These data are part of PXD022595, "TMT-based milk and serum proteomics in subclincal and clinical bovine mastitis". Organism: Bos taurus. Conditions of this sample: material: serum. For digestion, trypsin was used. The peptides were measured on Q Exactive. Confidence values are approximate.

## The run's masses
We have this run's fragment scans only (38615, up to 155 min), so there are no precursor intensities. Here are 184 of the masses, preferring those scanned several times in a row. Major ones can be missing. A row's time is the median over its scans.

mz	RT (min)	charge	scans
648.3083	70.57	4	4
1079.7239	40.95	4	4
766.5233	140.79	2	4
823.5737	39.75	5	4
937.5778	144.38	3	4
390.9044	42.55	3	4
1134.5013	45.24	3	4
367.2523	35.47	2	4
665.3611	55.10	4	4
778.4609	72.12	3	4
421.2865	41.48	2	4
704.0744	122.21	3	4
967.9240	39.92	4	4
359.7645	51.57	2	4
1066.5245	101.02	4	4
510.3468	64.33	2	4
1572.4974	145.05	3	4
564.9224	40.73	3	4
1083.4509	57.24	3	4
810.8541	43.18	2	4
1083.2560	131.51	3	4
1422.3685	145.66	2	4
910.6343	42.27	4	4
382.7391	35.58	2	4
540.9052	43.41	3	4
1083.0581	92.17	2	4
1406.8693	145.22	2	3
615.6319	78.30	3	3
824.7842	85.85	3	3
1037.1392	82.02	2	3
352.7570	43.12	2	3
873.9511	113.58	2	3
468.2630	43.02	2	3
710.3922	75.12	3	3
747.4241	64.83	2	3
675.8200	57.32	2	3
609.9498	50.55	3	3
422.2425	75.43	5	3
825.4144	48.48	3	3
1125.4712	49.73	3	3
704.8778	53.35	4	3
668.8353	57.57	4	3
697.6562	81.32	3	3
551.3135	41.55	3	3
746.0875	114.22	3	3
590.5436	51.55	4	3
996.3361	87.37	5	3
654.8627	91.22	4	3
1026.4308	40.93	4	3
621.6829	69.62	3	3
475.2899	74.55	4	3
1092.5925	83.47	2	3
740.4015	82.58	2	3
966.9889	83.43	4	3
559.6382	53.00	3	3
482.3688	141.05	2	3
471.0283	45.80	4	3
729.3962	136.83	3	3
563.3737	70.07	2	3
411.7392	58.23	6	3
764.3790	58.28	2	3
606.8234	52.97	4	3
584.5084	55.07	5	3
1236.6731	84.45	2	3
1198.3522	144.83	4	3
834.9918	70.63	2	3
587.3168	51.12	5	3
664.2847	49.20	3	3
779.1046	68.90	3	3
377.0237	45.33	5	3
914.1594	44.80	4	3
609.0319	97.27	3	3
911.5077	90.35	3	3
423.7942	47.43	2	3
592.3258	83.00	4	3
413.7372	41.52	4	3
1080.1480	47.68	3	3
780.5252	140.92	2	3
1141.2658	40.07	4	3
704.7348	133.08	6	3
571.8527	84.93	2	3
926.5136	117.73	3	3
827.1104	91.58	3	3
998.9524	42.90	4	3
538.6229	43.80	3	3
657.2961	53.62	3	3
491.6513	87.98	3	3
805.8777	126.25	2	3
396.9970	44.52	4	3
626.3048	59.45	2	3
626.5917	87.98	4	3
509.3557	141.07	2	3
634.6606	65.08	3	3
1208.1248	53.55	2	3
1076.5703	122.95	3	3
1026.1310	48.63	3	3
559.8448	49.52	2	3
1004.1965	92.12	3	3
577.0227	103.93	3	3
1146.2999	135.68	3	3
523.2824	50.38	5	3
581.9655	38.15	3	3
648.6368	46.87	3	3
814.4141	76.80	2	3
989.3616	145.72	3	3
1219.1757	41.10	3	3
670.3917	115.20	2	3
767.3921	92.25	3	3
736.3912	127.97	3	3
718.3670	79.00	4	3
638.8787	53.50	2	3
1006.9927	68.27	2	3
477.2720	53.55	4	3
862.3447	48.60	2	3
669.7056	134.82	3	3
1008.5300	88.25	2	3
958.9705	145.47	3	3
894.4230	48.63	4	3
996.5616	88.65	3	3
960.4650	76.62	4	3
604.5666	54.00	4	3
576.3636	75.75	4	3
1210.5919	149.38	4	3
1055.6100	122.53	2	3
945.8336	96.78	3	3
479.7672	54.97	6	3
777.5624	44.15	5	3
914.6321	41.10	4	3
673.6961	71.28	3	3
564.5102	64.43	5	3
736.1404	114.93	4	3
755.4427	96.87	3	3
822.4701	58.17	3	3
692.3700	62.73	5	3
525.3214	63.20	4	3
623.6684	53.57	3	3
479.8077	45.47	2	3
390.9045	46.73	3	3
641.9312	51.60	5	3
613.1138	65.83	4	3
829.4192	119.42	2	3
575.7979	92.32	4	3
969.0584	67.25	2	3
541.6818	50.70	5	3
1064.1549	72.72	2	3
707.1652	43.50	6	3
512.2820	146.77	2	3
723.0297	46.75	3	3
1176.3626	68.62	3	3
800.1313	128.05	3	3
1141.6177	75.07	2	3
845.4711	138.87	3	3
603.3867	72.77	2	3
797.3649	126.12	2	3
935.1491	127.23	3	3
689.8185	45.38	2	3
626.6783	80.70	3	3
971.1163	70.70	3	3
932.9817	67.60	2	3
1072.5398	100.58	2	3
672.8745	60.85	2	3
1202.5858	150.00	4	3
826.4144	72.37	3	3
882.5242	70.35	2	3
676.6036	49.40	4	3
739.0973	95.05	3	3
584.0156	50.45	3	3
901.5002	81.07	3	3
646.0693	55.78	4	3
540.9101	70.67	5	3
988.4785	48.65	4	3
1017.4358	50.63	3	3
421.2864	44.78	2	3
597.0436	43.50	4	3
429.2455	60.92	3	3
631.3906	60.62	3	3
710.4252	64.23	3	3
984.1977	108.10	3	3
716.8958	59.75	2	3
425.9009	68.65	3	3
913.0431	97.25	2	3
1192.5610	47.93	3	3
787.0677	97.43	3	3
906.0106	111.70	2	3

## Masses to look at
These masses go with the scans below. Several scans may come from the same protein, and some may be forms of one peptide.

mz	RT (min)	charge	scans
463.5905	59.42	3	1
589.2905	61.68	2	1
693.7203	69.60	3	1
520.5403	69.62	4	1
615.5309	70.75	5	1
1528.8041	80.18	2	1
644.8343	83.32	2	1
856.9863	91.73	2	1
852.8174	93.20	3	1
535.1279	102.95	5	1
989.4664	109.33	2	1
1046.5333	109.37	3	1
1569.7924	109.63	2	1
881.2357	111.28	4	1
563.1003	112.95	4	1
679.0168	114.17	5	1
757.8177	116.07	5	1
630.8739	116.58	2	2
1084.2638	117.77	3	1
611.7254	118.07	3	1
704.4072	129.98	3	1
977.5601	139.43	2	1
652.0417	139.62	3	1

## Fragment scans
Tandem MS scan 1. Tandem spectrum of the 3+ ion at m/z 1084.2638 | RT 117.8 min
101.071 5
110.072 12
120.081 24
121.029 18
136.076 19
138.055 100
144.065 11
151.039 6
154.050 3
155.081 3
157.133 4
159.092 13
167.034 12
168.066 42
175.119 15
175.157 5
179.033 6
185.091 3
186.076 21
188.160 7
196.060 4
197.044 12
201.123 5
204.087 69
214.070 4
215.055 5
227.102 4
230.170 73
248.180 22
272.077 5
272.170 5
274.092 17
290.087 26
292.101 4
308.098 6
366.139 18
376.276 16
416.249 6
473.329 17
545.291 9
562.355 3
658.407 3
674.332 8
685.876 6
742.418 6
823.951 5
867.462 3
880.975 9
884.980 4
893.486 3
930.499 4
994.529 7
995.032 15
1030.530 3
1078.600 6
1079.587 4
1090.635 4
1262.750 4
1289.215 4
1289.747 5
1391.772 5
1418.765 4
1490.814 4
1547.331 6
ID: (tmt)-WEEPNQK(tmt)LYNVEATSYALLALLAR 90%
Ions assigned: [(175.12, "y1"), (1262.75, "y12"), (1391.77, "y13"), (1289.22, "y21(2+)"), (416.25, "b1"), (545.29, "b2"), (674.33, "b3"), (685.88, "b7(2+)"), (742.42, "b8(2+)"), (823.95, "b9(2+)"), (880.98, "b10(2+)"), (930.50, "b11(2+)"), (995.03, "b12(2+)"), (1030.53, "b13(2+)"), (1078.60, "p-NH3(3+)"), (101.07, "immonium Q"), (136.08, "immonium Y"), (159.09, "immonium W"), (230.17, "intact tag")]

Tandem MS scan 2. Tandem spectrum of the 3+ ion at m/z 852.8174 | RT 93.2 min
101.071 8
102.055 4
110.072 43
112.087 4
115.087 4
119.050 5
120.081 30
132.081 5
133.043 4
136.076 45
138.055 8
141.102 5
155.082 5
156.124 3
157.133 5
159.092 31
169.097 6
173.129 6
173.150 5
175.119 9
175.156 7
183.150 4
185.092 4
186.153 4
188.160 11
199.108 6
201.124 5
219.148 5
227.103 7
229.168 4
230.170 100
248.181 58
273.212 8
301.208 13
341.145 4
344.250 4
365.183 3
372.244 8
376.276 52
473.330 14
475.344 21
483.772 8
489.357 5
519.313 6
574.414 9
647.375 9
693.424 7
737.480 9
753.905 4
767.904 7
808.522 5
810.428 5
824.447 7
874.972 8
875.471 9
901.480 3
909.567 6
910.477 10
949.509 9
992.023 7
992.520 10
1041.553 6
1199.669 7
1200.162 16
ID: (tmt)-AAFQYRPPSTWLTAYVVK(tmt) 99%
Ions assigned: [(376.28, "y1"), (475.34, "y2"), (574.41, "y3"), (737.48, "y4"), (808.52, "y5"), (909.57, "y6"), (301.21, "b1"), (372.24, "b2"), (519.31, "b3"), (647.38, "b4"), (810.43, "b5"), (483.77, "b6(2+)"), (767.90, "b11(2+)"), (824.45, "b12(2+)"), (874.97, "b13(2+)"), (992.02, "b15(2+)"), (1041.55, "b16(2+)"), (949.51, "b6-NH3"), (901.48, "b14-H2O(2+)"), (273.21, "a1"), (344.25, "a2"), (185.09, "internal PS"), (101.07, "immonium Q"), (112.09, "immonium R-NH3"), (120.08, "immonium F"), (136.08, "immonium Y"), (159.09, "immonium W"), (230.17, "intact tag"), (875.47, "b13(2+) iso1"), (992.52, "b15(2+) iso1")]

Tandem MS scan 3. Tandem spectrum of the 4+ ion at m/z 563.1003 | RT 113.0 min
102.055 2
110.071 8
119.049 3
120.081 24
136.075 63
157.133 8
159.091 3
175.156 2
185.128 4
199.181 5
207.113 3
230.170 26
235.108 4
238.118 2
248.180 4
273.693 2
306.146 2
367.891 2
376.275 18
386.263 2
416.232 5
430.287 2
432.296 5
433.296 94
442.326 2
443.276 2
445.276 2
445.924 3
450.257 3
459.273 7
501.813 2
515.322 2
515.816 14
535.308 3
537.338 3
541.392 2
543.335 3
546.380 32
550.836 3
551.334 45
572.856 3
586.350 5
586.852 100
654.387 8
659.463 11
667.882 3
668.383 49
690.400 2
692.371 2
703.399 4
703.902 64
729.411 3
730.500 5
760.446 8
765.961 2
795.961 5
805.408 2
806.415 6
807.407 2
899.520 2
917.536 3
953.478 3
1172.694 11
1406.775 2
ID: (tmt)-RPYTVAIAAYALALLGK(tmt) 99%
Ions assigned: [(376.28, "y1"), (433.30, "y2"), (546.38, "y3"), (273.69, "y3(2+)"), (659.46, "y4"), (730.50, "y5"), (917.54, "b6"), (459.27, "b6(2+)"), (515.82, "b7(2+)"), (551.33, "b8(2+)"), (1172.69, "b9"), (586.85, "b9(2+)"), (668.38, "b10(2+)"), (703.90, "b11(2+)"), (760.45, "b12(2+)"), (795.96, "b13(2+)"), (899.52, "b6-H2O"), (157.13, "internal AI-CO"), (185.13, "internal AI"), (207.11, "internal AY-CO"), (235.11, "internal AY"), (306.15, "internal AAY"), (136.08, "immonium Y"), (230.17, "intact tag")]

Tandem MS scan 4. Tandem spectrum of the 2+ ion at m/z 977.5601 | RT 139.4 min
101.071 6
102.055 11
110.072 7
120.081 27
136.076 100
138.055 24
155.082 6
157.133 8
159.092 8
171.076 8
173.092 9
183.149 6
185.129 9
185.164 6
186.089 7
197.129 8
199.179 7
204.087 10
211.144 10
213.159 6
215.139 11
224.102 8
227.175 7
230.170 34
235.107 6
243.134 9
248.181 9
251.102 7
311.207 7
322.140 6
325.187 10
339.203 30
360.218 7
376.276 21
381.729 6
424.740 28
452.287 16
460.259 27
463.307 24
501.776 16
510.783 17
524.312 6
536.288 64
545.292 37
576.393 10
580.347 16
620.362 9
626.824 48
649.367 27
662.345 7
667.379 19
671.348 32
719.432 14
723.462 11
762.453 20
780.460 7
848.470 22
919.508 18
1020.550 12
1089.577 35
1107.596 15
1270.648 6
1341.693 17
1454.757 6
ID: (tmt)-LYNVEATSYALLALLA 99%
Ions assigned: [(620.36, "b3"), (719.43, "b4"), (848.47, "b5"), (919.51, "b6"), (1020.55, "b7"), (1107.60, "b8"), (1270.65, "b9"), (1341.69, "b10"), (1454.76, "b11"), (185.13, "y2-H2O"), (1089.58, "b8-H2O"), (322.14, "internal SYA"), (102.06, "immonium E"), (136.08, "immonium Y"), (230.17, "intact tag")]

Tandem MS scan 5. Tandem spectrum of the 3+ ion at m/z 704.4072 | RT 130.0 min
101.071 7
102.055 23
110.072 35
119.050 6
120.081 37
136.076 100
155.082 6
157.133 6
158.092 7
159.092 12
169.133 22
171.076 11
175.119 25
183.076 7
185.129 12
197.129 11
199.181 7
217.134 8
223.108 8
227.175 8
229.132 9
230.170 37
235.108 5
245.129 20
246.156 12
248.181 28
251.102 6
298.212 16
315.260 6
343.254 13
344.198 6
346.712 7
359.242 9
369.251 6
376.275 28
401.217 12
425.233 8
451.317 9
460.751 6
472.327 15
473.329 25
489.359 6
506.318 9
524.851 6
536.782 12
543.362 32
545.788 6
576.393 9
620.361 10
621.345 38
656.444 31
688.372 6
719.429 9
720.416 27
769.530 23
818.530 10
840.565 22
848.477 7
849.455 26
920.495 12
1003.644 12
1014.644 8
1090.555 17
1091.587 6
ID: (tmt)-LYN(deam)VEATSYALLALLAR 99%
Ions assigned: [(175.12, "y1"), (246.16, "y2"), (359.24, "y3"), (472.33, "y4"), (543.36, "y5"), (656.44, "y6"), (769.53, "y7"), (840.57, "y8"), (343.25, "b1"), (506.32, "b2"), (621.35, "b3"), (720.42, "b4"), (849.46, "b5"), (920.50, "b6"), (158.09, "y1-NH3"), (229.13, "y2-NH3"), (1090.56, "b8-H2O"), (315.26, "a1"), (157.13, "internal AL-CO"), (185.13, "internal AL"), (199.18, "internal LL-CO"), (223.11, "internal SY-CO"), (227.18, "internal LL"), (235.11, "internal YA"), (251.10, "internal SY"), (298.21, "internal ALL"), (369.25, "internal ALLA"), (102.06, "immonium E"), (136.08, "immonium Y"), (230.17, "intact tag")]

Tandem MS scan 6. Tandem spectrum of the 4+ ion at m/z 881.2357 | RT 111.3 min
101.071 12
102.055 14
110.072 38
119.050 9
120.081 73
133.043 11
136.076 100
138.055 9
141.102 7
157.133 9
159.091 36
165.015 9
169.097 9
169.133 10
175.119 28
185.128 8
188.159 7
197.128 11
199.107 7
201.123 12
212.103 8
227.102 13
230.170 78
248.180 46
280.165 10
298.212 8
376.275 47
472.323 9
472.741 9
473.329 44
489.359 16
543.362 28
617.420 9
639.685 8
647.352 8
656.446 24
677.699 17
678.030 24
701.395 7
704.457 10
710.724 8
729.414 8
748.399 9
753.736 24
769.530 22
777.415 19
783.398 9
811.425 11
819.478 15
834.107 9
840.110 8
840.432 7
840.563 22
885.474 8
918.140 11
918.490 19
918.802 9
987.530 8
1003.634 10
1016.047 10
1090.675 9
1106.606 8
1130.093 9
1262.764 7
ID: (tmt)-NRWEEPNQK(tmt)LYNVEATSYALLALLAR as its M+1 isotope 90%
Ions assigned: [(175.12, "y1"), (472.32, "y4"), (543.36, "y5"), (656.45, "y6"), (769.53, "y7"), (840.56, "y8"), (1003.63, "y9"), (1090.68, "y10"), (472.74, "b5(2+)"), (639.69, "b11(3+)"), (1016.05, "b12(2+)"), (677.70, "b12(3+)"), (710.72, "b13(3+)"), (1130.09, "b14(2+)"), (753.74, "b14(3+)"), (777.42, "b15(3+)"), (840.11, "b17(3+)"), (918.14, "b19(3+)"), (298.21, "internal ALL"), (101.07, "immonium Q"), (102.06, "immonium E"), (136.08, "immonium Y"), (159.09, "immonium W"), (230.17, "intact tag"), (678.03, "b12(3+) iso1")]

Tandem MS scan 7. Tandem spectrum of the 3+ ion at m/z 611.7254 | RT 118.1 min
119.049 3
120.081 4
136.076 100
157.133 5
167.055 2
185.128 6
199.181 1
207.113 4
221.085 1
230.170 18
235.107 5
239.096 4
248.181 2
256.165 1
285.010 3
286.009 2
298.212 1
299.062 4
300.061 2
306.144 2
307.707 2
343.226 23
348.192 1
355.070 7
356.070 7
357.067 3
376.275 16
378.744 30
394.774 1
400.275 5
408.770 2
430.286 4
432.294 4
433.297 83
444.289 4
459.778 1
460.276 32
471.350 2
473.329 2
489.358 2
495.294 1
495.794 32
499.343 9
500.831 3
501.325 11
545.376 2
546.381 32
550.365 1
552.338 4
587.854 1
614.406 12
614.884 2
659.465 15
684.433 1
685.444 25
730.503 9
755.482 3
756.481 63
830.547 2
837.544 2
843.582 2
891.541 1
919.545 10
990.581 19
Relative to scan 3, the neutral mass is about 416.22 Da lighter. Shared peaks include scan 3's y1, y2, y3, y4 and y5. Moved by the same mass: that scan's b6 to 501.33 (b3 here), b9 to 756.48 (b6 here).
ID: (tmt)-TVAIAAYALALLGK(tmt) 99%
Ions assigned: [(376.28, "y1"), (433.30, "y2"), (546.38, "y3"), (659.47, "y4"), (730.50, "y5"), (843.58, "y6"), (430.29, "b2"), (501.33, "b3"), (614.41, "b4"), (685.44, "b5"), (756.48, "b6"), (919.55, "b7"), (990.58, "b8"), (473.33, "a3"), (157.13, "internal AI-CO"), (185.13, "internal AI"), (207.11, "internal AY-CO"), (235.11, "internal AY"), (256.17, "internal AIA"), (298.21, "internal LAL"), (306.14, "internal AAY"), (348.19, "internal YAL"), (136.08, "immonium Y"), (230.17, "intact tag")]

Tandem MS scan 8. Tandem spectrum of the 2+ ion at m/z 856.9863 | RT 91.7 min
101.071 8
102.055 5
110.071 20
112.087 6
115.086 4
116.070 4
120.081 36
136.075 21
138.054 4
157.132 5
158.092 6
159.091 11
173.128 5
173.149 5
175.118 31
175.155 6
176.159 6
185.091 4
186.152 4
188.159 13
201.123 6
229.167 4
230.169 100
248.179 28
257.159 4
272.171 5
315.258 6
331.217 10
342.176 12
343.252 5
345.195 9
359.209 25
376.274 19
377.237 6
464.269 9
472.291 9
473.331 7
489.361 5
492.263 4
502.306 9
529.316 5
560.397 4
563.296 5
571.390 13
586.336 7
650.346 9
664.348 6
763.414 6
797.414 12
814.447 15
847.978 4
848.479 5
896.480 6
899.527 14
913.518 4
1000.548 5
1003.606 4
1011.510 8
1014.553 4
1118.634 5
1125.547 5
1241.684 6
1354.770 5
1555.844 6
ID: (tmt)-ELNLDVSIQLPSR 90%
Ions assigned: [(175.12, "y1"), (899.53, "y8"), (1014.55, "y9"), (359.21, "b1"), (472.29, "b2"), (586.34, "b3"), (814.45, "b5"), (913.52, "b6"), (1000.55, "b7"), (1241.68, "b9"), (1354.77, "b10"), (158.09, "y1-NH3"), (342.18, "y3-NH3"), (797.41, "b5-NH3"), (896.48, "b6-NH3"), (331.22, "a1"), (847.98, "p-H2O(2+)"), (848.48, "p-NH3(2+)"), (101.07, "immonium Q"), (102.06, "immonium E"), (112.09, "immonium R-NH3"), (230.17, "intact tag")]

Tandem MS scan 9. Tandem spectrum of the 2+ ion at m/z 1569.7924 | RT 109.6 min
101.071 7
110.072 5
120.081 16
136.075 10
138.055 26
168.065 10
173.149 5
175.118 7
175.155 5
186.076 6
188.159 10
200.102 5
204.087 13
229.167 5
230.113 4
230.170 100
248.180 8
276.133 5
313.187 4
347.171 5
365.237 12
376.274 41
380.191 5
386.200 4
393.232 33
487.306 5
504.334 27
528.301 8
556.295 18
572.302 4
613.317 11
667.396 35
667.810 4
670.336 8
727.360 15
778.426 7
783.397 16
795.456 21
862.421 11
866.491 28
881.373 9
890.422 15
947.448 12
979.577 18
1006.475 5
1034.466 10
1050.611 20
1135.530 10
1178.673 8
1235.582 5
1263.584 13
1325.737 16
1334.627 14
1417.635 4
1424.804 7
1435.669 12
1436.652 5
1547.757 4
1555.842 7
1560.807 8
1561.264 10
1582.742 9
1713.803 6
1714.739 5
ID: (tmt)-YYGGGYGSTQATFMVFQALAQYQK(tmt) as its M+1 isotope 99%
Ions assigned: [(376.27, "y1"), (504.33, "y2"), (667.40, "y3"), (795.46, "y4"), (866.49, "y5"), (979.58, "y6"), (1050.61, "y7"), (1178.67, "y8"), (1325.74, "y9"), (1424.80, "y10"), (1555.84, "y11"), (393.23, "b1"), (556.30, "b2"), (613.32, "b3"), (670.34, "b4"), (727.36, "b5"), (890.42, "b6"), (947.45, "b7"), (1034.47, "b8"), (1135.53, "b9"), (1263.58, "b10"), (1334.63, "b11"), (1435.67, "b12"), (1582.74, "b13"), (487.31, "y2-NH3"), (778.43, "y4-NH3"), (365.24, "a1"), (528.30, "a2"), (1006.48, "a8"), (1235.58, "a10"), (200.10, "internal QA"), (230.11, "internal TQ"), (276.13, "internal FQ"), (313.19, "internal QAL"), (347.17, "internal FQA"), (101.07, "immonium Q"), (120.08, "immonium F"), (136.08, "immonium Y"), (230.17, "intact tag")]

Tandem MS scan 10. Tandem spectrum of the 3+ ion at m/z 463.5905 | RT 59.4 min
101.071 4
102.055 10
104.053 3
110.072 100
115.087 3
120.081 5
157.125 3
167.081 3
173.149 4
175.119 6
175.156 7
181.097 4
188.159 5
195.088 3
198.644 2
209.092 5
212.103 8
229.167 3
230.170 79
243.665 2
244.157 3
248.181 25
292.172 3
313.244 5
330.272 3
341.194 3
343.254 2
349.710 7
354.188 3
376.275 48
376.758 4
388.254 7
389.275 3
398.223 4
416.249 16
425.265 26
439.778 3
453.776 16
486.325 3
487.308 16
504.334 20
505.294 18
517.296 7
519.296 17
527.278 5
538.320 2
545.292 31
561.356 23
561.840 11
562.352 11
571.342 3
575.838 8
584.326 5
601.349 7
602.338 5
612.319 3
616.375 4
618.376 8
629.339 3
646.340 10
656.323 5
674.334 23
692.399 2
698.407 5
Relative to scan 1, the neutral mass is about 1862.02 Da lighter. Recurring here: scan 1's b1, b2 and b3.
ID: (tmt)-WEEPNQK(tmt) 99%
Ions assigned: [(376.28, "y1"), (504.33, "y2"), (618.38, "y3"), (416.25, "b1"), (545.29, "b2"), (674.33, "b3"), (486.33, "y2-H2O"), (487.31, "y2-NH3"), (244.16, "y2-NH3(2+)"), (601.35, "y3-NH3"), (698.41, "y4-NH3"), (527.28, "b2-H2O"), (656.32, "b3-H2O"), (388.25, "a1"), (517.30, "a2"), (646.34, "a3"), (101.07, "immonium Q"), (102.06, "immonium E"), (230.17, "intact tag")]

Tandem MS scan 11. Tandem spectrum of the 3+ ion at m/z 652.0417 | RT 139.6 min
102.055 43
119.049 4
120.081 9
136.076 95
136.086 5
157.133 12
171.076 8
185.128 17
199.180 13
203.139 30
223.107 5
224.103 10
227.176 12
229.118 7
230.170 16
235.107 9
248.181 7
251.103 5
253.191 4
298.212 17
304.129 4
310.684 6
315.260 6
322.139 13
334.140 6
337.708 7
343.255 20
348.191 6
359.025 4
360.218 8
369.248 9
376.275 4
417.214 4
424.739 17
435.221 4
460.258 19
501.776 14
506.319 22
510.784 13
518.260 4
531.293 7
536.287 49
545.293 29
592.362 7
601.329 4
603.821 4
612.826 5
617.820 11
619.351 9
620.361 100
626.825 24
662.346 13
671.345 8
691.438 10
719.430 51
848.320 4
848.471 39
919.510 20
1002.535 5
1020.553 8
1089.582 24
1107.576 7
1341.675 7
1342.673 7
Same neutral mass as scan 4, at another charge and at about the same time. Shared peaks include scan 4's b3, b4, b5, b6 and b7.
ID: (tmt)-LYNVEATSYALLALLA 99%
Ions assigned: [(203.14, "y2"), (343.26, "b1"), (506.32, "b2"), (620.36, "b3"), (719.43, "b4"), (848.47, "b5"), (919.51, "b6"), (1020.55, "b7"), (185.13, "y2-H2O"), (298.21, "y3-H2O"), (369.25, "y4-H2O"), (1089.58, "b8-H2O"), (315.26, "a1"), (592.36, "a3"), (691.44, "a4"), (199.18, "internal LL-CO"), (223.11, "internal SY-CO"), (227.18, "internal LL"), (229.12, "internal VE"), (235.11, "internal YA"), (251.10, "internal SY"), (304.13, "internal SYA-H2O"), (322.14, "internal SYA"), (348.19, "internal YAL"), (435.22, "internal SYAL"), (102.06, "immonium E"), (136.08, "immonium Y"), (230.17, "intact tag")]

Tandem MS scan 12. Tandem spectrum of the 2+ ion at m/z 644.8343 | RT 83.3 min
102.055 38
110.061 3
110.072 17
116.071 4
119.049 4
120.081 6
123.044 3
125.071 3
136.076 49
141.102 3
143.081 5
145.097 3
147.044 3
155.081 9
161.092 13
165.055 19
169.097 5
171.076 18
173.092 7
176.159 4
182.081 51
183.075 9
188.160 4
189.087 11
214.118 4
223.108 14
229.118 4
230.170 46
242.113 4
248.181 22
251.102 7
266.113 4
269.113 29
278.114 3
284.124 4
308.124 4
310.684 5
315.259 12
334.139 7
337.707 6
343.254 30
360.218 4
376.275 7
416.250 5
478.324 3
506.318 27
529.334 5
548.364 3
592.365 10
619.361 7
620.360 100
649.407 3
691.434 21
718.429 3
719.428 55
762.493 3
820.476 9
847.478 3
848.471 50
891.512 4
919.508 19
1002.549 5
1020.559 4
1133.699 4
Compared with scan 11, the neutral mass is about 665.45 Da lighter. Shared peaks include that scan's b1, b2, b3, b4, b5, b6 and b7.
ID: (tmt)-LYNVEATSY 99%
Ions assigned: [(182.08, "y1"), (269.11, "y2"), (343.25, "b1"), (506.32, "b2"), (620.36, "b3"), (719.43, "b4"), (848.47, "b5"), (919.51, "b6"), (1020.56, "b7"), (251.10, "y2-H2O"), (1002.55, "b7-H2O"), (315.26, "a1"), (478.32, "a2"), (592.37, "a3"), (691.43, "a4"), (820.48, "a5"), (891.51, "a6"), (145.10, "internal AT-CO"), (155.08, "internal AT-H2O"), (161.09, "internal TS-CO"), (171.08, "internal TS-H2O"), (173.09, "internal AT"), (189.09, "internal TS"), (214.12, "internal NV"), (229.12, "internal VE"), (278.11, "internal YN"), (102.06, "immonium E"), (136.08, "immonium Y"), (230.17, "intact tag")]

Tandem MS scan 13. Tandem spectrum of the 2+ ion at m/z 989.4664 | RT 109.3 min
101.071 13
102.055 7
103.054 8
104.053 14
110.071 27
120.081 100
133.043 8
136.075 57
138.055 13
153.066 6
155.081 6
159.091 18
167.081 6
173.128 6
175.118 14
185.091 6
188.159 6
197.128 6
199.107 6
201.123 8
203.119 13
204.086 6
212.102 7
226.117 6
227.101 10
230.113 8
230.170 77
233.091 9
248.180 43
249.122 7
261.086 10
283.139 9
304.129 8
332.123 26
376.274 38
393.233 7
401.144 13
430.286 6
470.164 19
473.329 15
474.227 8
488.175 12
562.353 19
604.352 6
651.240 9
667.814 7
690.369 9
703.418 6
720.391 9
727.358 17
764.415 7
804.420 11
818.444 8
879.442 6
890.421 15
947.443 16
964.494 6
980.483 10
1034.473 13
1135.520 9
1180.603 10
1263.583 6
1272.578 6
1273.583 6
ID: (tmt)-YYGGGYGSTQATFMVF 85%
Ions assigned: [(393.23, "b1"), (727.36, "b5"), (890.42, "b6"), (947.44, "b7"), (1034.47, "b8"), (1135.52, "b9"), (1263.58, "b10"), (101.07, "immonium Q"), (104.05, "immonium M"), (120.08, "immonium F"), (136.08, "immonium Y"), (230.17, "intact tag")]

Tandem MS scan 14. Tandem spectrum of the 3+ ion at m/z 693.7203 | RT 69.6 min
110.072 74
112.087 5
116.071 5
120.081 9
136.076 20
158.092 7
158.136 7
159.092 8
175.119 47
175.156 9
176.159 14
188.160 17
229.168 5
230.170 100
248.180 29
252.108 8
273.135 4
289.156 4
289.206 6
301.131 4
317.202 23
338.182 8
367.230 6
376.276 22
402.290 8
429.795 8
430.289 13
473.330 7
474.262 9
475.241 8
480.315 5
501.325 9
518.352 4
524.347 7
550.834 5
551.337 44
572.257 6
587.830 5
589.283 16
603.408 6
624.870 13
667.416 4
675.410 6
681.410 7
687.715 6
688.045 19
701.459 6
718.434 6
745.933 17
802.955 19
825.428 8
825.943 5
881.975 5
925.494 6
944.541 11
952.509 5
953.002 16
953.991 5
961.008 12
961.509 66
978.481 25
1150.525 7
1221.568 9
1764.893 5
ID: (tmt)-SIAK(tmt)AGDFLENHYR 99%
Ions assigned: [(175.12, "y1"), (338.18, "y2"), (475.24, "y3"), (589.28, "y4"), (978.48, "y7"), (1150.53, "y9"), (1221.57, "y10"), (825.43, "y12(2+)"), (881.98, "y13(2+)"), (317.20, "b1"), (430.29, "b2"), (501.33, "b3"), (429.80, "b4(2+)"), (551.34, "b7(2+)"), (624.87, "b8(2+)"), (681.41, "b9(2+)"), (745.93, "b10(2+)"), (802.96, "b11(2+)"), (158.09, "y1-NH3"), (572.26, "y4-NH3"), (289.21, "a1"), (402.29, "a2"), (473.33, "a3"), (687.72, "p-H2O(3+)"), (688.05, "p-NH3(3+)"), (252.11, "internal NH"), (273.14, "internal HY-CO"), (301.13, "internal HY"), (110.07, "immonium H"), (112.09, "immonium R-NH3"), (120.08, "immonium F"), (136.08, "immonium Y"), (230.17, "intact tag")]

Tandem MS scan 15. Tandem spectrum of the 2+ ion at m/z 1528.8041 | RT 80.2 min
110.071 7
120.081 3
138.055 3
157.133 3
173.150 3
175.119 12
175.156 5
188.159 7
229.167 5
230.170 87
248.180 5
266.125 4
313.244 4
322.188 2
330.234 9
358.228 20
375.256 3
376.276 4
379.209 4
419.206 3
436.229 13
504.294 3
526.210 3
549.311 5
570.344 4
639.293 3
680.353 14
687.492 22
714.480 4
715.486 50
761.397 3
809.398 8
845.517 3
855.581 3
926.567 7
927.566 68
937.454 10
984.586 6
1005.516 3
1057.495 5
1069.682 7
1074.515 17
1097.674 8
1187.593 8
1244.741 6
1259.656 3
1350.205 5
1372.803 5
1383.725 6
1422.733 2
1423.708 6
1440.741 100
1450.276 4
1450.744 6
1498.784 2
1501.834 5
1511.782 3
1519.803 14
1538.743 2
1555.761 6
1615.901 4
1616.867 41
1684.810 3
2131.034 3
ID: (tmt)-QK(tmt)PDGIFQEDGPVIHQEMIGGFR 99%
Ions assigned: [(175.12, "y1"), (322.19, "y2"), (379.21, "y3"), (436.23, "y4"), (549.31, "y5"), (680.35, "y6"), (809.40, "y7"), (937.45, "y8"), (1074.52, "y9"), (1187.59, "y10"), (1383.73, "y12"), (1440.74, "y13"), (1555.76, "y14"), (1684.81, "y15"), (1350.21, "y22(2+)"), (358.23, "b1"), (715.49, "b2"), (927.57, "b4"), (984.59, "b5"), (1097.67, "b6"), (1244.74, "b7"), (1372.80, "b8"), (1501.83, "b9"), (1616.87, "b10"), (419.21, "y4-NH3"), (1057.50, "y9-NH3"), (1422.73, "y13-H2O"), (1423.71, "y13-NH3"), (1538.74, "y14-NH3"), (330.23, "a1"), (687.49, "a2"), (1069.68, "a6"), (1519.80, "p-H2O(2+)"), (266.13, "internal HQ"), (526.21, "internal HQEM"), (570.34, "internal K(tmt)PD"), (110.07, "immonium H"), (120.08, "immonium F"), (230.17, "intact tag")]

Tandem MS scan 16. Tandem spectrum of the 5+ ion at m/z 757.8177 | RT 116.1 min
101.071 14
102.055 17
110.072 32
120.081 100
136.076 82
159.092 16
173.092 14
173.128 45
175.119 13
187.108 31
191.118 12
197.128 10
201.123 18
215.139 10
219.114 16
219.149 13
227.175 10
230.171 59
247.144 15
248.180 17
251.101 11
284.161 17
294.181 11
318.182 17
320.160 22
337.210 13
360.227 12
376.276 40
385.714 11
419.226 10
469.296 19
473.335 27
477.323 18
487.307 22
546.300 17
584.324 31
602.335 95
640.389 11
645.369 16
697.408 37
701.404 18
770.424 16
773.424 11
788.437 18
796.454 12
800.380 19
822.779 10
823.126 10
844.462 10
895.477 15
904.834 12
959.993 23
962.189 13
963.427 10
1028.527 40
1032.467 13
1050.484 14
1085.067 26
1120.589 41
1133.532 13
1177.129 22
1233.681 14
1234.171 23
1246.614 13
ID: EK(tmt)DVSLTAFVLIALHEAK(tmt)DIC(cam)EAQVNSLGR 99%
Ions assigned: [(175.12, "y1"), (546.30, "y5"), (645.37, "y6"), (773.42, "y7"), (844.46, "y8"), (1133.53, "y10"), (1246.61, "y11"), (895.48, "y14(2+)"), (959.99, "y15(2+)"), (1028.53, "y16(2+)"), (1085.07, "y17(2+)"), (1120.59, "y18(2+)"), (1177.13, "y19(2+)"), (1233.68, "y20(2+)"), (822.78, "y20(3+)"), (904.83, "y22(3+)"), (962.19, "y24(3+)"), (487.31, "b2"), (602.34, "b3"), (701.40, "b4"), (788.44, "b5"), (469.30, "b2-H2O"), (584.32, "b3-H2O"), (770.42, "b5-H2O"), (385.71, "b5-H2O(2+)"), (102.06, "a1"), (173.09, "internal TA"), (173.13, "internal SL-CO"), (187.11, "internal VS"), (191.12, "internal AF-CO"), (197.13, "internal LT-H2O"), (201.12, "internal SL"), (215.14, "internal LT"), (219.11, "internal AF"), (219.15, "internal FV-CO"), (227.18, "internal LI"), (247.14, "internal FV"), (318.18, "internal AFV"), (320.16, "internal TAF"), (360.23, "internal FVL"), (419.23, "internal TAFV"), (101.07, "immonium Q"), (110.07, "immonium H"), (120.08, "immonium F"), (230.17, "intact tag")]

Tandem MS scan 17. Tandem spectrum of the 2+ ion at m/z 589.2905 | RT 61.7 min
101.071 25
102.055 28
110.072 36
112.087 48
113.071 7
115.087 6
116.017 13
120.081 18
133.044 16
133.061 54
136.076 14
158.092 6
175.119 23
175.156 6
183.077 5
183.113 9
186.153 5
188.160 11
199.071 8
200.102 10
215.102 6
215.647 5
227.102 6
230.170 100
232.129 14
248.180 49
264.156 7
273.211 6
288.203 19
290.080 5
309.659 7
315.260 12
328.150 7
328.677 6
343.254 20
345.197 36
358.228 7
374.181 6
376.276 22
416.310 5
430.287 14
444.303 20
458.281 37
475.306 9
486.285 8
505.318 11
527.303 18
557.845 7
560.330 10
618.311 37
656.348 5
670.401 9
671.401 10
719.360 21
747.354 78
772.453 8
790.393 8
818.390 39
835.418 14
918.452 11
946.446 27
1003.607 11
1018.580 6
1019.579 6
ID: (tmt)-DIC(cam)EAQVN 99%
Ions assigned: [(133.06, "y1"), (232.13, "y2"), (345.20, "b1"), (458.28, "b2"), (618.31, "b3"), (747.35, "b4"), (818.39, "b5"), (946.45, "b6"), (215.10, "y2-NH3"), (430.29, "a2"), (719.36, "a4"), (790.39, "a5"), (918.45, "a6"), (101.07, "immonium Q"), (102.06, "immonium E"), (133.04, "immonium C(cam)"), (230.17, "intact tag")]

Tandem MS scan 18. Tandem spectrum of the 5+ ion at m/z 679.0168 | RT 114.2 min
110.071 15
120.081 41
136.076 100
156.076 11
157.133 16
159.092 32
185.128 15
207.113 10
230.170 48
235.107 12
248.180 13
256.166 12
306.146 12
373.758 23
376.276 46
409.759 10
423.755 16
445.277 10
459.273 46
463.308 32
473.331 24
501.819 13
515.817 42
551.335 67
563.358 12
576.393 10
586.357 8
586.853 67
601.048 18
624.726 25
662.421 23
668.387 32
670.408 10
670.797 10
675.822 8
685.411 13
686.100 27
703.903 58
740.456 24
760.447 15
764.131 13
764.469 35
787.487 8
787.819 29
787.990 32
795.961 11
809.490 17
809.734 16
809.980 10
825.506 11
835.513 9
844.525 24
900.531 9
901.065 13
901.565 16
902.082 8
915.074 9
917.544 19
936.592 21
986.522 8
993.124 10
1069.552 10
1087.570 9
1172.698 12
Against scan 3, the neutral mass is about 1141.68 Da heavier. The peaks in common include scan 3's b8(2+), b9, b9(2+), b10(2+), b11(2+), b12(2+), b13(2+) and y1. Shifted by that mass, divided by the ion's charge: scan 3's y3(2+) to 844.53 (y11(2+) here).
ID: (tmt)-RPYTVAIAAYALALLGK(tmt)LEGDRLTK(tmt) 98%
Ions assigned: [(376.28, "y1"), (373.76, "y4(2+)"), (787.99, "y10(2+)"), (844.53, "y11(2+)"), (563.36, "y11(3+)"), (901.07, "y12(2+)"), (601.05, "y12(3+)"), (936.59, "y13(2+)"), (624.73, "y13(3+)"), (993.12, "y14(2+)"), (662.42, "y14(3+)"), (686.10, "y15(3+)"), (740.46, "y16(3+)"), (764.13, "y17(3+)"), (787.82, "y18(3+)"), (825.51, "y19(3+)"), (423.76, "b5(2+)"), (917.54, "b6"), (459.27, "b6(2+)"), (515.82, "b7(2+)"), (551.34, "b8(2+)"), (1172.70, "b9"), (586.85, "b9(2+)"), (668.39, "b10(2+)"), (703.90, "b11(2+)"), (760.45, "b12(2+)"), (795.96, "b13(2+)"), (835.51, "y11-H2O(2+)"), (157.13, "internal AI-CO"), (185.13, "internal AI"), (207.11, "internal AY-CO"), (235.11, "internal AY"), (256.17, "internal AIA"), (306.15, "internal AAY"), (136.08, "immonium Y"), (230.17, "intact tag"), (764.47, "y17(3+) iso1"), (901.57, "y12(2+) iso1")]

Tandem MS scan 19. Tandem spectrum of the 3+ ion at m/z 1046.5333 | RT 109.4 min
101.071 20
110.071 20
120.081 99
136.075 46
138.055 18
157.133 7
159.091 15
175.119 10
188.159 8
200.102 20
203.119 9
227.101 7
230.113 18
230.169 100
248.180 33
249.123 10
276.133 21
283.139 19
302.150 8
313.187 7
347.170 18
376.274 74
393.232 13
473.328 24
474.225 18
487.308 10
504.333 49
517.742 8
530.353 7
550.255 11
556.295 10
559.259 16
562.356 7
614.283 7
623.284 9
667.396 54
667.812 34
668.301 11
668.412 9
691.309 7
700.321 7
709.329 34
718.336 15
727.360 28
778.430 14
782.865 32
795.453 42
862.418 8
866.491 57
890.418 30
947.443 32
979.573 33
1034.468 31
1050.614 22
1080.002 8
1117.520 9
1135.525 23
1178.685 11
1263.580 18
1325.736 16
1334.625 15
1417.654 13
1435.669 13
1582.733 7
Compared with scan 13, the neutral mass is about 1159.66 Da heavier. The peaks in common include that scan's b1, b5, b6, b7, b8, b9 and b10.
ID: (tmt)-YYGGGYGSTQATFMVFQALAQYQK(tmt) 99%
Ions assigned: [(376.27, "y1"), (504.33, "y2"), (667.40, "y3"), (795.45, "y4"), (866.49, "y5"), (979.57, "y6"), (1050.61, "y7"), (1325.74, "y9"), (778.43, "y11(2+)"), (393.23, "b1"), (556.30, "b2"), (727.36, "b5"), (890.42, "b6"), (947.44, "b7"), (1034.47, "b8"), (1135.53, "b9"), (1263.58, "b10"), (1334.63, "b11"), (1435.67, "b12"), (1582.73, "b13"), (487.31, "y2-NH3"), (1117.52, "b9-H2O"), (1417.65, "b12-H2O"), (200.10, "internal QA"), (230.11, "internal TQ"), (249.12, "internal TF"), (276.13, "internal FQ"), (313.19, "internal QAL"), (347.17, "internal FQA"), (101.07, "immonium Q"), (120.08, "immonium F"), (136.08, "immonium Y"), (230.17, "intact tag")]

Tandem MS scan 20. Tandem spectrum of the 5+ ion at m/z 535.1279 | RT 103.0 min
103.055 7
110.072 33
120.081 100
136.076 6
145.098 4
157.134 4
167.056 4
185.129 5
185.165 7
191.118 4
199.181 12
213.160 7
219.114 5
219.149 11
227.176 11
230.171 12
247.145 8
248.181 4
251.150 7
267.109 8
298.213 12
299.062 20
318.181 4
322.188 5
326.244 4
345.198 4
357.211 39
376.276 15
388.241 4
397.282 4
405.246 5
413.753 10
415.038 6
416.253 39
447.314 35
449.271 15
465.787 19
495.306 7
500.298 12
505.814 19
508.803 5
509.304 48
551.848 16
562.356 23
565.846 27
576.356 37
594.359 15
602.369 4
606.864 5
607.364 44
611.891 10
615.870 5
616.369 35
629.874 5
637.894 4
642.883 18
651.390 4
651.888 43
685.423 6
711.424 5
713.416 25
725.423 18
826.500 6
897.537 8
ID: (tmt)-EK(tmt)DVSLTAFVLIALHEAK(tmt) 99%
Ions assigned: [(376.28, "y1"), (447.31, "y2"), (576.36, "y3"), (713.42, "y4"), (357.21, "y4(2+)"), (826.50, "y5"), (413.75, "y5(2+)"), (897.54, "y6"), (449.27, "y6(2+)"), (505.81, "y7(2+)"), (562.36, "y8(2+)"), (611.89, "y9(2+)"), (685.42, "y10(2+)"), (416.25, "b3(2+)"), (465.79, "b4(2+)"), (509.30, "b5(2+)"), (565.85, "b6(2+)"), (616.37, "b7(2+)"), (651.89, "b8(2+)"), (725.42, "b9(2+)"), (500.30, "b5-H2O(2+)"), (607.36, "b7-H2O(2+)"), (642.88, "b8-H2O(2+)"), (157.13, "internal IA-CO"), (185.13, "internal IA"), (185.17, "internal VL-CO"), (191.12, "internal AF-CO"), (199.18, "internal LI-CO"), (213.16, "internal VL"), (219.11, "internal AF"), (219.15, "internal FV-CO"), (227.18, "internal LI"), (247.15, "internal FV"), (251.15, "internal LH"), (267.11, "internal HE"), (298.21, "internal LIA"), (318.18, "internal AFV"), (322.19, "internal ALH"), (326.24, "internal VLI"), (397.28, "internal VLIA"), (110.07, "immonium H"), (120.08, "immonium F"), (230.17, "intact tag")]

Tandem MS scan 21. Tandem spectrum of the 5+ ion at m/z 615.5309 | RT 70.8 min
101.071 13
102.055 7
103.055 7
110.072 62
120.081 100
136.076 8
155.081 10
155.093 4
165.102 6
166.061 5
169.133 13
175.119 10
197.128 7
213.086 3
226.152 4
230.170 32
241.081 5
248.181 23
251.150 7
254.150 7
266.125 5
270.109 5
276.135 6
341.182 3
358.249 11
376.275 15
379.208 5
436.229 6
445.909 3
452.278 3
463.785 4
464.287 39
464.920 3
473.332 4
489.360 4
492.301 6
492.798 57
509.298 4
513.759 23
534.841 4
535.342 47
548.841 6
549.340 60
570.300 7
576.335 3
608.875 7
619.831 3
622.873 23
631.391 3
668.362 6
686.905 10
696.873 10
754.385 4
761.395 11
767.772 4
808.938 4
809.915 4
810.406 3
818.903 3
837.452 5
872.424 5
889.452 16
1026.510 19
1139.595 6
ID: (tmt)-QK(tmt)PDGIFQEDGPVIHQEM(ox)IGGFR as its M+1 isotope 85%
Ions assigned: [(175.12, "y1"), (379.21, "y3"), (436.23, "y4"), (358.25, "b2(2+)"), (464.29, "b4(2+)"), (492.80, "b5(2+)"), (549.34, "b6(2+)"), (622.87, "b7(2+)"), (686.91, "b8(2+)"), (808.94, "b10(2+)"), (837.45, "b11(2+)"), (761.40, "y7-CH4SO"), (889.45, "y8-CH4SO"), (1026.51, "y9-CH4SO"), (1139.60, "y10-CH4SO"), (155.08, "internal GP"), (169.13, "internal PV-CO"), (197.13, "internal PV"), (213.09, "internal PD"), (251.15, "internal IH"), (254.15, "internal GPV"), (266.13, "internal HQ"), (270.11, "internal PDG"), (276.14, "internal FQ"), (101.07, "immonium Q"), (102.06, "immonium E"), (110.07, "immonium H"), (120.08, "immonium F"), (230.17, "intact tag")]

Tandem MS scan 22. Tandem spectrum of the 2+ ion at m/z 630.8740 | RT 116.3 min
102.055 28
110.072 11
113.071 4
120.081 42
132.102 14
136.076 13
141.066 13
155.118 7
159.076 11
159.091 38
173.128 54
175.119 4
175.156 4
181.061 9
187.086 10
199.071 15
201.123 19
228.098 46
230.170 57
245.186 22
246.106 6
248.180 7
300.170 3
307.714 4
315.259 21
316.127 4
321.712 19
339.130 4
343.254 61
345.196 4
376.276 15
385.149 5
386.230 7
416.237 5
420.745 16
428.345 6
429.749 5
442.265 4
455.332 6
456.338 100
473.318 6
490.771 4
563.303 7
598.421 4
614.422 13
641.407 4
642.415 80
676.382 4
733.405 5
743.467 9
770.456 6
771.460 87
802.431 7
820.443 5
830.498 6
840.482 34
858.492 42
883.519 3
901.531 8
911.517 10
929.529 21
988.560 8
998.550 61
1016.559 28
ID: (tmt)-ILWESASLL 99%
Ions assigned: [(132.10, "y1"), (245.19, "y2"), (343.25, "b1"), (456.34, "b2"), (642.42, "b3"), (771.46, "b4"), (858.49, "b5"), (929.53, "b6"), (1016.56, "b7"), (840.48, "b5-H2O"), (911.52, "b6-H2O"), (998.55, "b7-H2O"), (315.26, "a1"), (428.35, "a2"), (614.42, "a3"), (743.47, "a4"), (830.50, "a5"), (901.53, "a6"), (988.56, "a7"), (141.07, "internal SA-H2O"), (159.08, "internal SA"), (173.13, "internal SL-CO"), (201.12, "internal SL"), (228.10, "internal SAS-H2O"), (246.11, "internal SAS"), (300.17, "internal LW"), (316.13, "internal WE"), (102.06, "immonium E"), (159.09, "immonium W"), (230.17, "intact tag")]

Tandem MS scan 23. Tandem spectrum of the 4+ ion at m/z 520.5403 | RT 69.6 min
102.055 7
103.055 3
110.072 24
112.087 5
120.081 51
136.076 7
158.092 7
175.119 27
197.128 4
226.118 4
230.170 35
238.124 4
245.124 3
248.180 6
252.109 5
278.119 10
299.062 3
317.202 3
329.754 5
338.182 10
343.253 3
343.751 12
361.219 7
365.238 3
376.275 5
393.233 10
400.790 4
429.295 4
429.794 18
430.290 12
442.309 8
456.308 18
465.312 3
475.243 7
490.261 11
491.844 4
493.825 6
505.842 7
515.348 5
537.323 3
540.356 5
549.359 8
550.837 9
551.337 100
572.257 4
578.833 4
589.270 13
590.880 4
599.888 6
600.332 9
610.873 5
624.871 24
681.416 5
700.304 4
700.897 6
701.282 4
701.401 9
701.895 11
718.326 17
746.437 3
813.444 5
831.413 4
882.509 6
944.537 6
The same neutral mass as scan 14, at another charge and at about the same time. Shared peaks include scan 14's b2, b4(2+), b7(2+), b8(2+), b9(2+), y1, y2 and y3.
ID: (tmt)-SIAK(tmt)AGDFLENHYR 99%
Ions assigned: [(175.12, "y1"), (338.18, "y2"), (475.24, "y3"), (238.12, "y3(2+)"), (718.33, "y5"), (831.41, "y6"), (317.20, "b1"), (430.29, "b2"), (429.79, "b4(2+)"), (465.31, "b5(2+)"), (493.83, "b6(2+)"), (551.34, "b7(2+)"), (624.87, "b8(2+)"), (681.42, "b9(2+)"), (158.09, "y1-NH3"), (572.26, "y4-NH3"), (456.31, "b5-H2O(2+)"), (252.11, "internal NH"), (102.06, "immonium E"), (110.07, "immonium H"), (112.09, "immonium R-NH3"), (120.08, "immonium F"), (136.08, "immonium Y"), (230.17, "intact tag")]

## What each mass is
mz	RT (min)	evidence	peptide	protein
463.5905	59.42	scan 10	(tmt)-WEEPNQK(tmt)	C3
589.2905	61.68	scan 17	(tmt)-DIC(cam)EAQVN	C3
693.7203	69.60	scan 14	(tmt)-SIAK(tmt)AGDFLENHYR	C3
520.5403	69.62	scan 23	(tmt)-SIAK(tmt)AGDFLENHYR	C3
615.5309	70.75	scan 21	(tmt)-QK(tmt)PDGIFQEDGPVIHQEM(ox)IGGFR as its M+1 isotope	C3
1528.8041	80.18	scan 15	(tmt)-QK(tmt)PDGIFQEDGPVIHQEMIGGFR	C3
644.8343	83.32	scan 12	(tmt)-LYNVEATSY	C3
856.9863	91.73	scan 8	(tmt)-ELNLDVSIQLPSR	C3
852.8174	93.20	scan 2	(tmt)-AAFQYRPPSTWLTAYVVK(tmt)	C3
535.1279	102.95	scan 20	(tmt)-EK(tmt)DVSLTAFVLIALHEAK(tmt)	C3
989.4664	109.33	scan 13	(tmt)-YYGGGYGSTQATFMVF	C3
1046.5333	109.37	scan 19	(tmt)-YYGGGYGSTQATFMVFQALAQYQK(tmt)	C3
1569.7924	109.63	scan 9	(tmt)-YYGGGYGSTQATFMVFQALAQYQK(tmt) as its M+1 isotope	C3
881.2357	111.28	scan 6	(tmt)-NRWEEPNQK(tmt)LYNVEATSYALLALLAR as its M+1 isotope	C3
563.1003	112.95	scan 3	(tmt)-RPYTVAIAAYALALLGK(tmt)	C3
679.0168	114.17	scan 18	(tmt)-RPYTVAIAAYALALLGK(tmt)LEGDRLTK(tmt)	C3
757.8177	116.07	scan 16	EK(tmt)DVSLTAFVLIALHEAK(tmt)DIC(cam)EAQVNSLGR	C3
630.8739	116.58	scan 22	(tmt)-ILWESASLL	C3
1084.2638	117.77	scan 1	(tmt)-WEEPNQK(tmt)LYNVEATSYALLALLAR	C3
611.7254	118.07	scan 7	(tmt)-TVAIAAYALALLGK(tmt)	C3
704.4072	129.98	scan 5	(tmt)-LYN(deam)VEATSYALLALLAR	C3
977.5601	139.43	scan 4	(tmt)-LYNVEATSYALLALLA	C3
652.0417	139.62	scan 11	(tmt)-LYNVEATSYALLALLA	C3

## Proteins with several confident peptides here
- Scans 1, 2, 3, 4, 5, 6, 7, 8, 9, 10, 11, 12, 13, 14, 15, 16, 17, 18, 19, 20, 21, 22 and 23: 19 peptides of Complement C3 (C3, Q2UVX4). These scans cover residues 1066-1083, 1111-1133, 1137-1180, 1184-1208, 1217-1242, 1260-1283, 1290-1302 and 1310-1318 of its 1661 residues.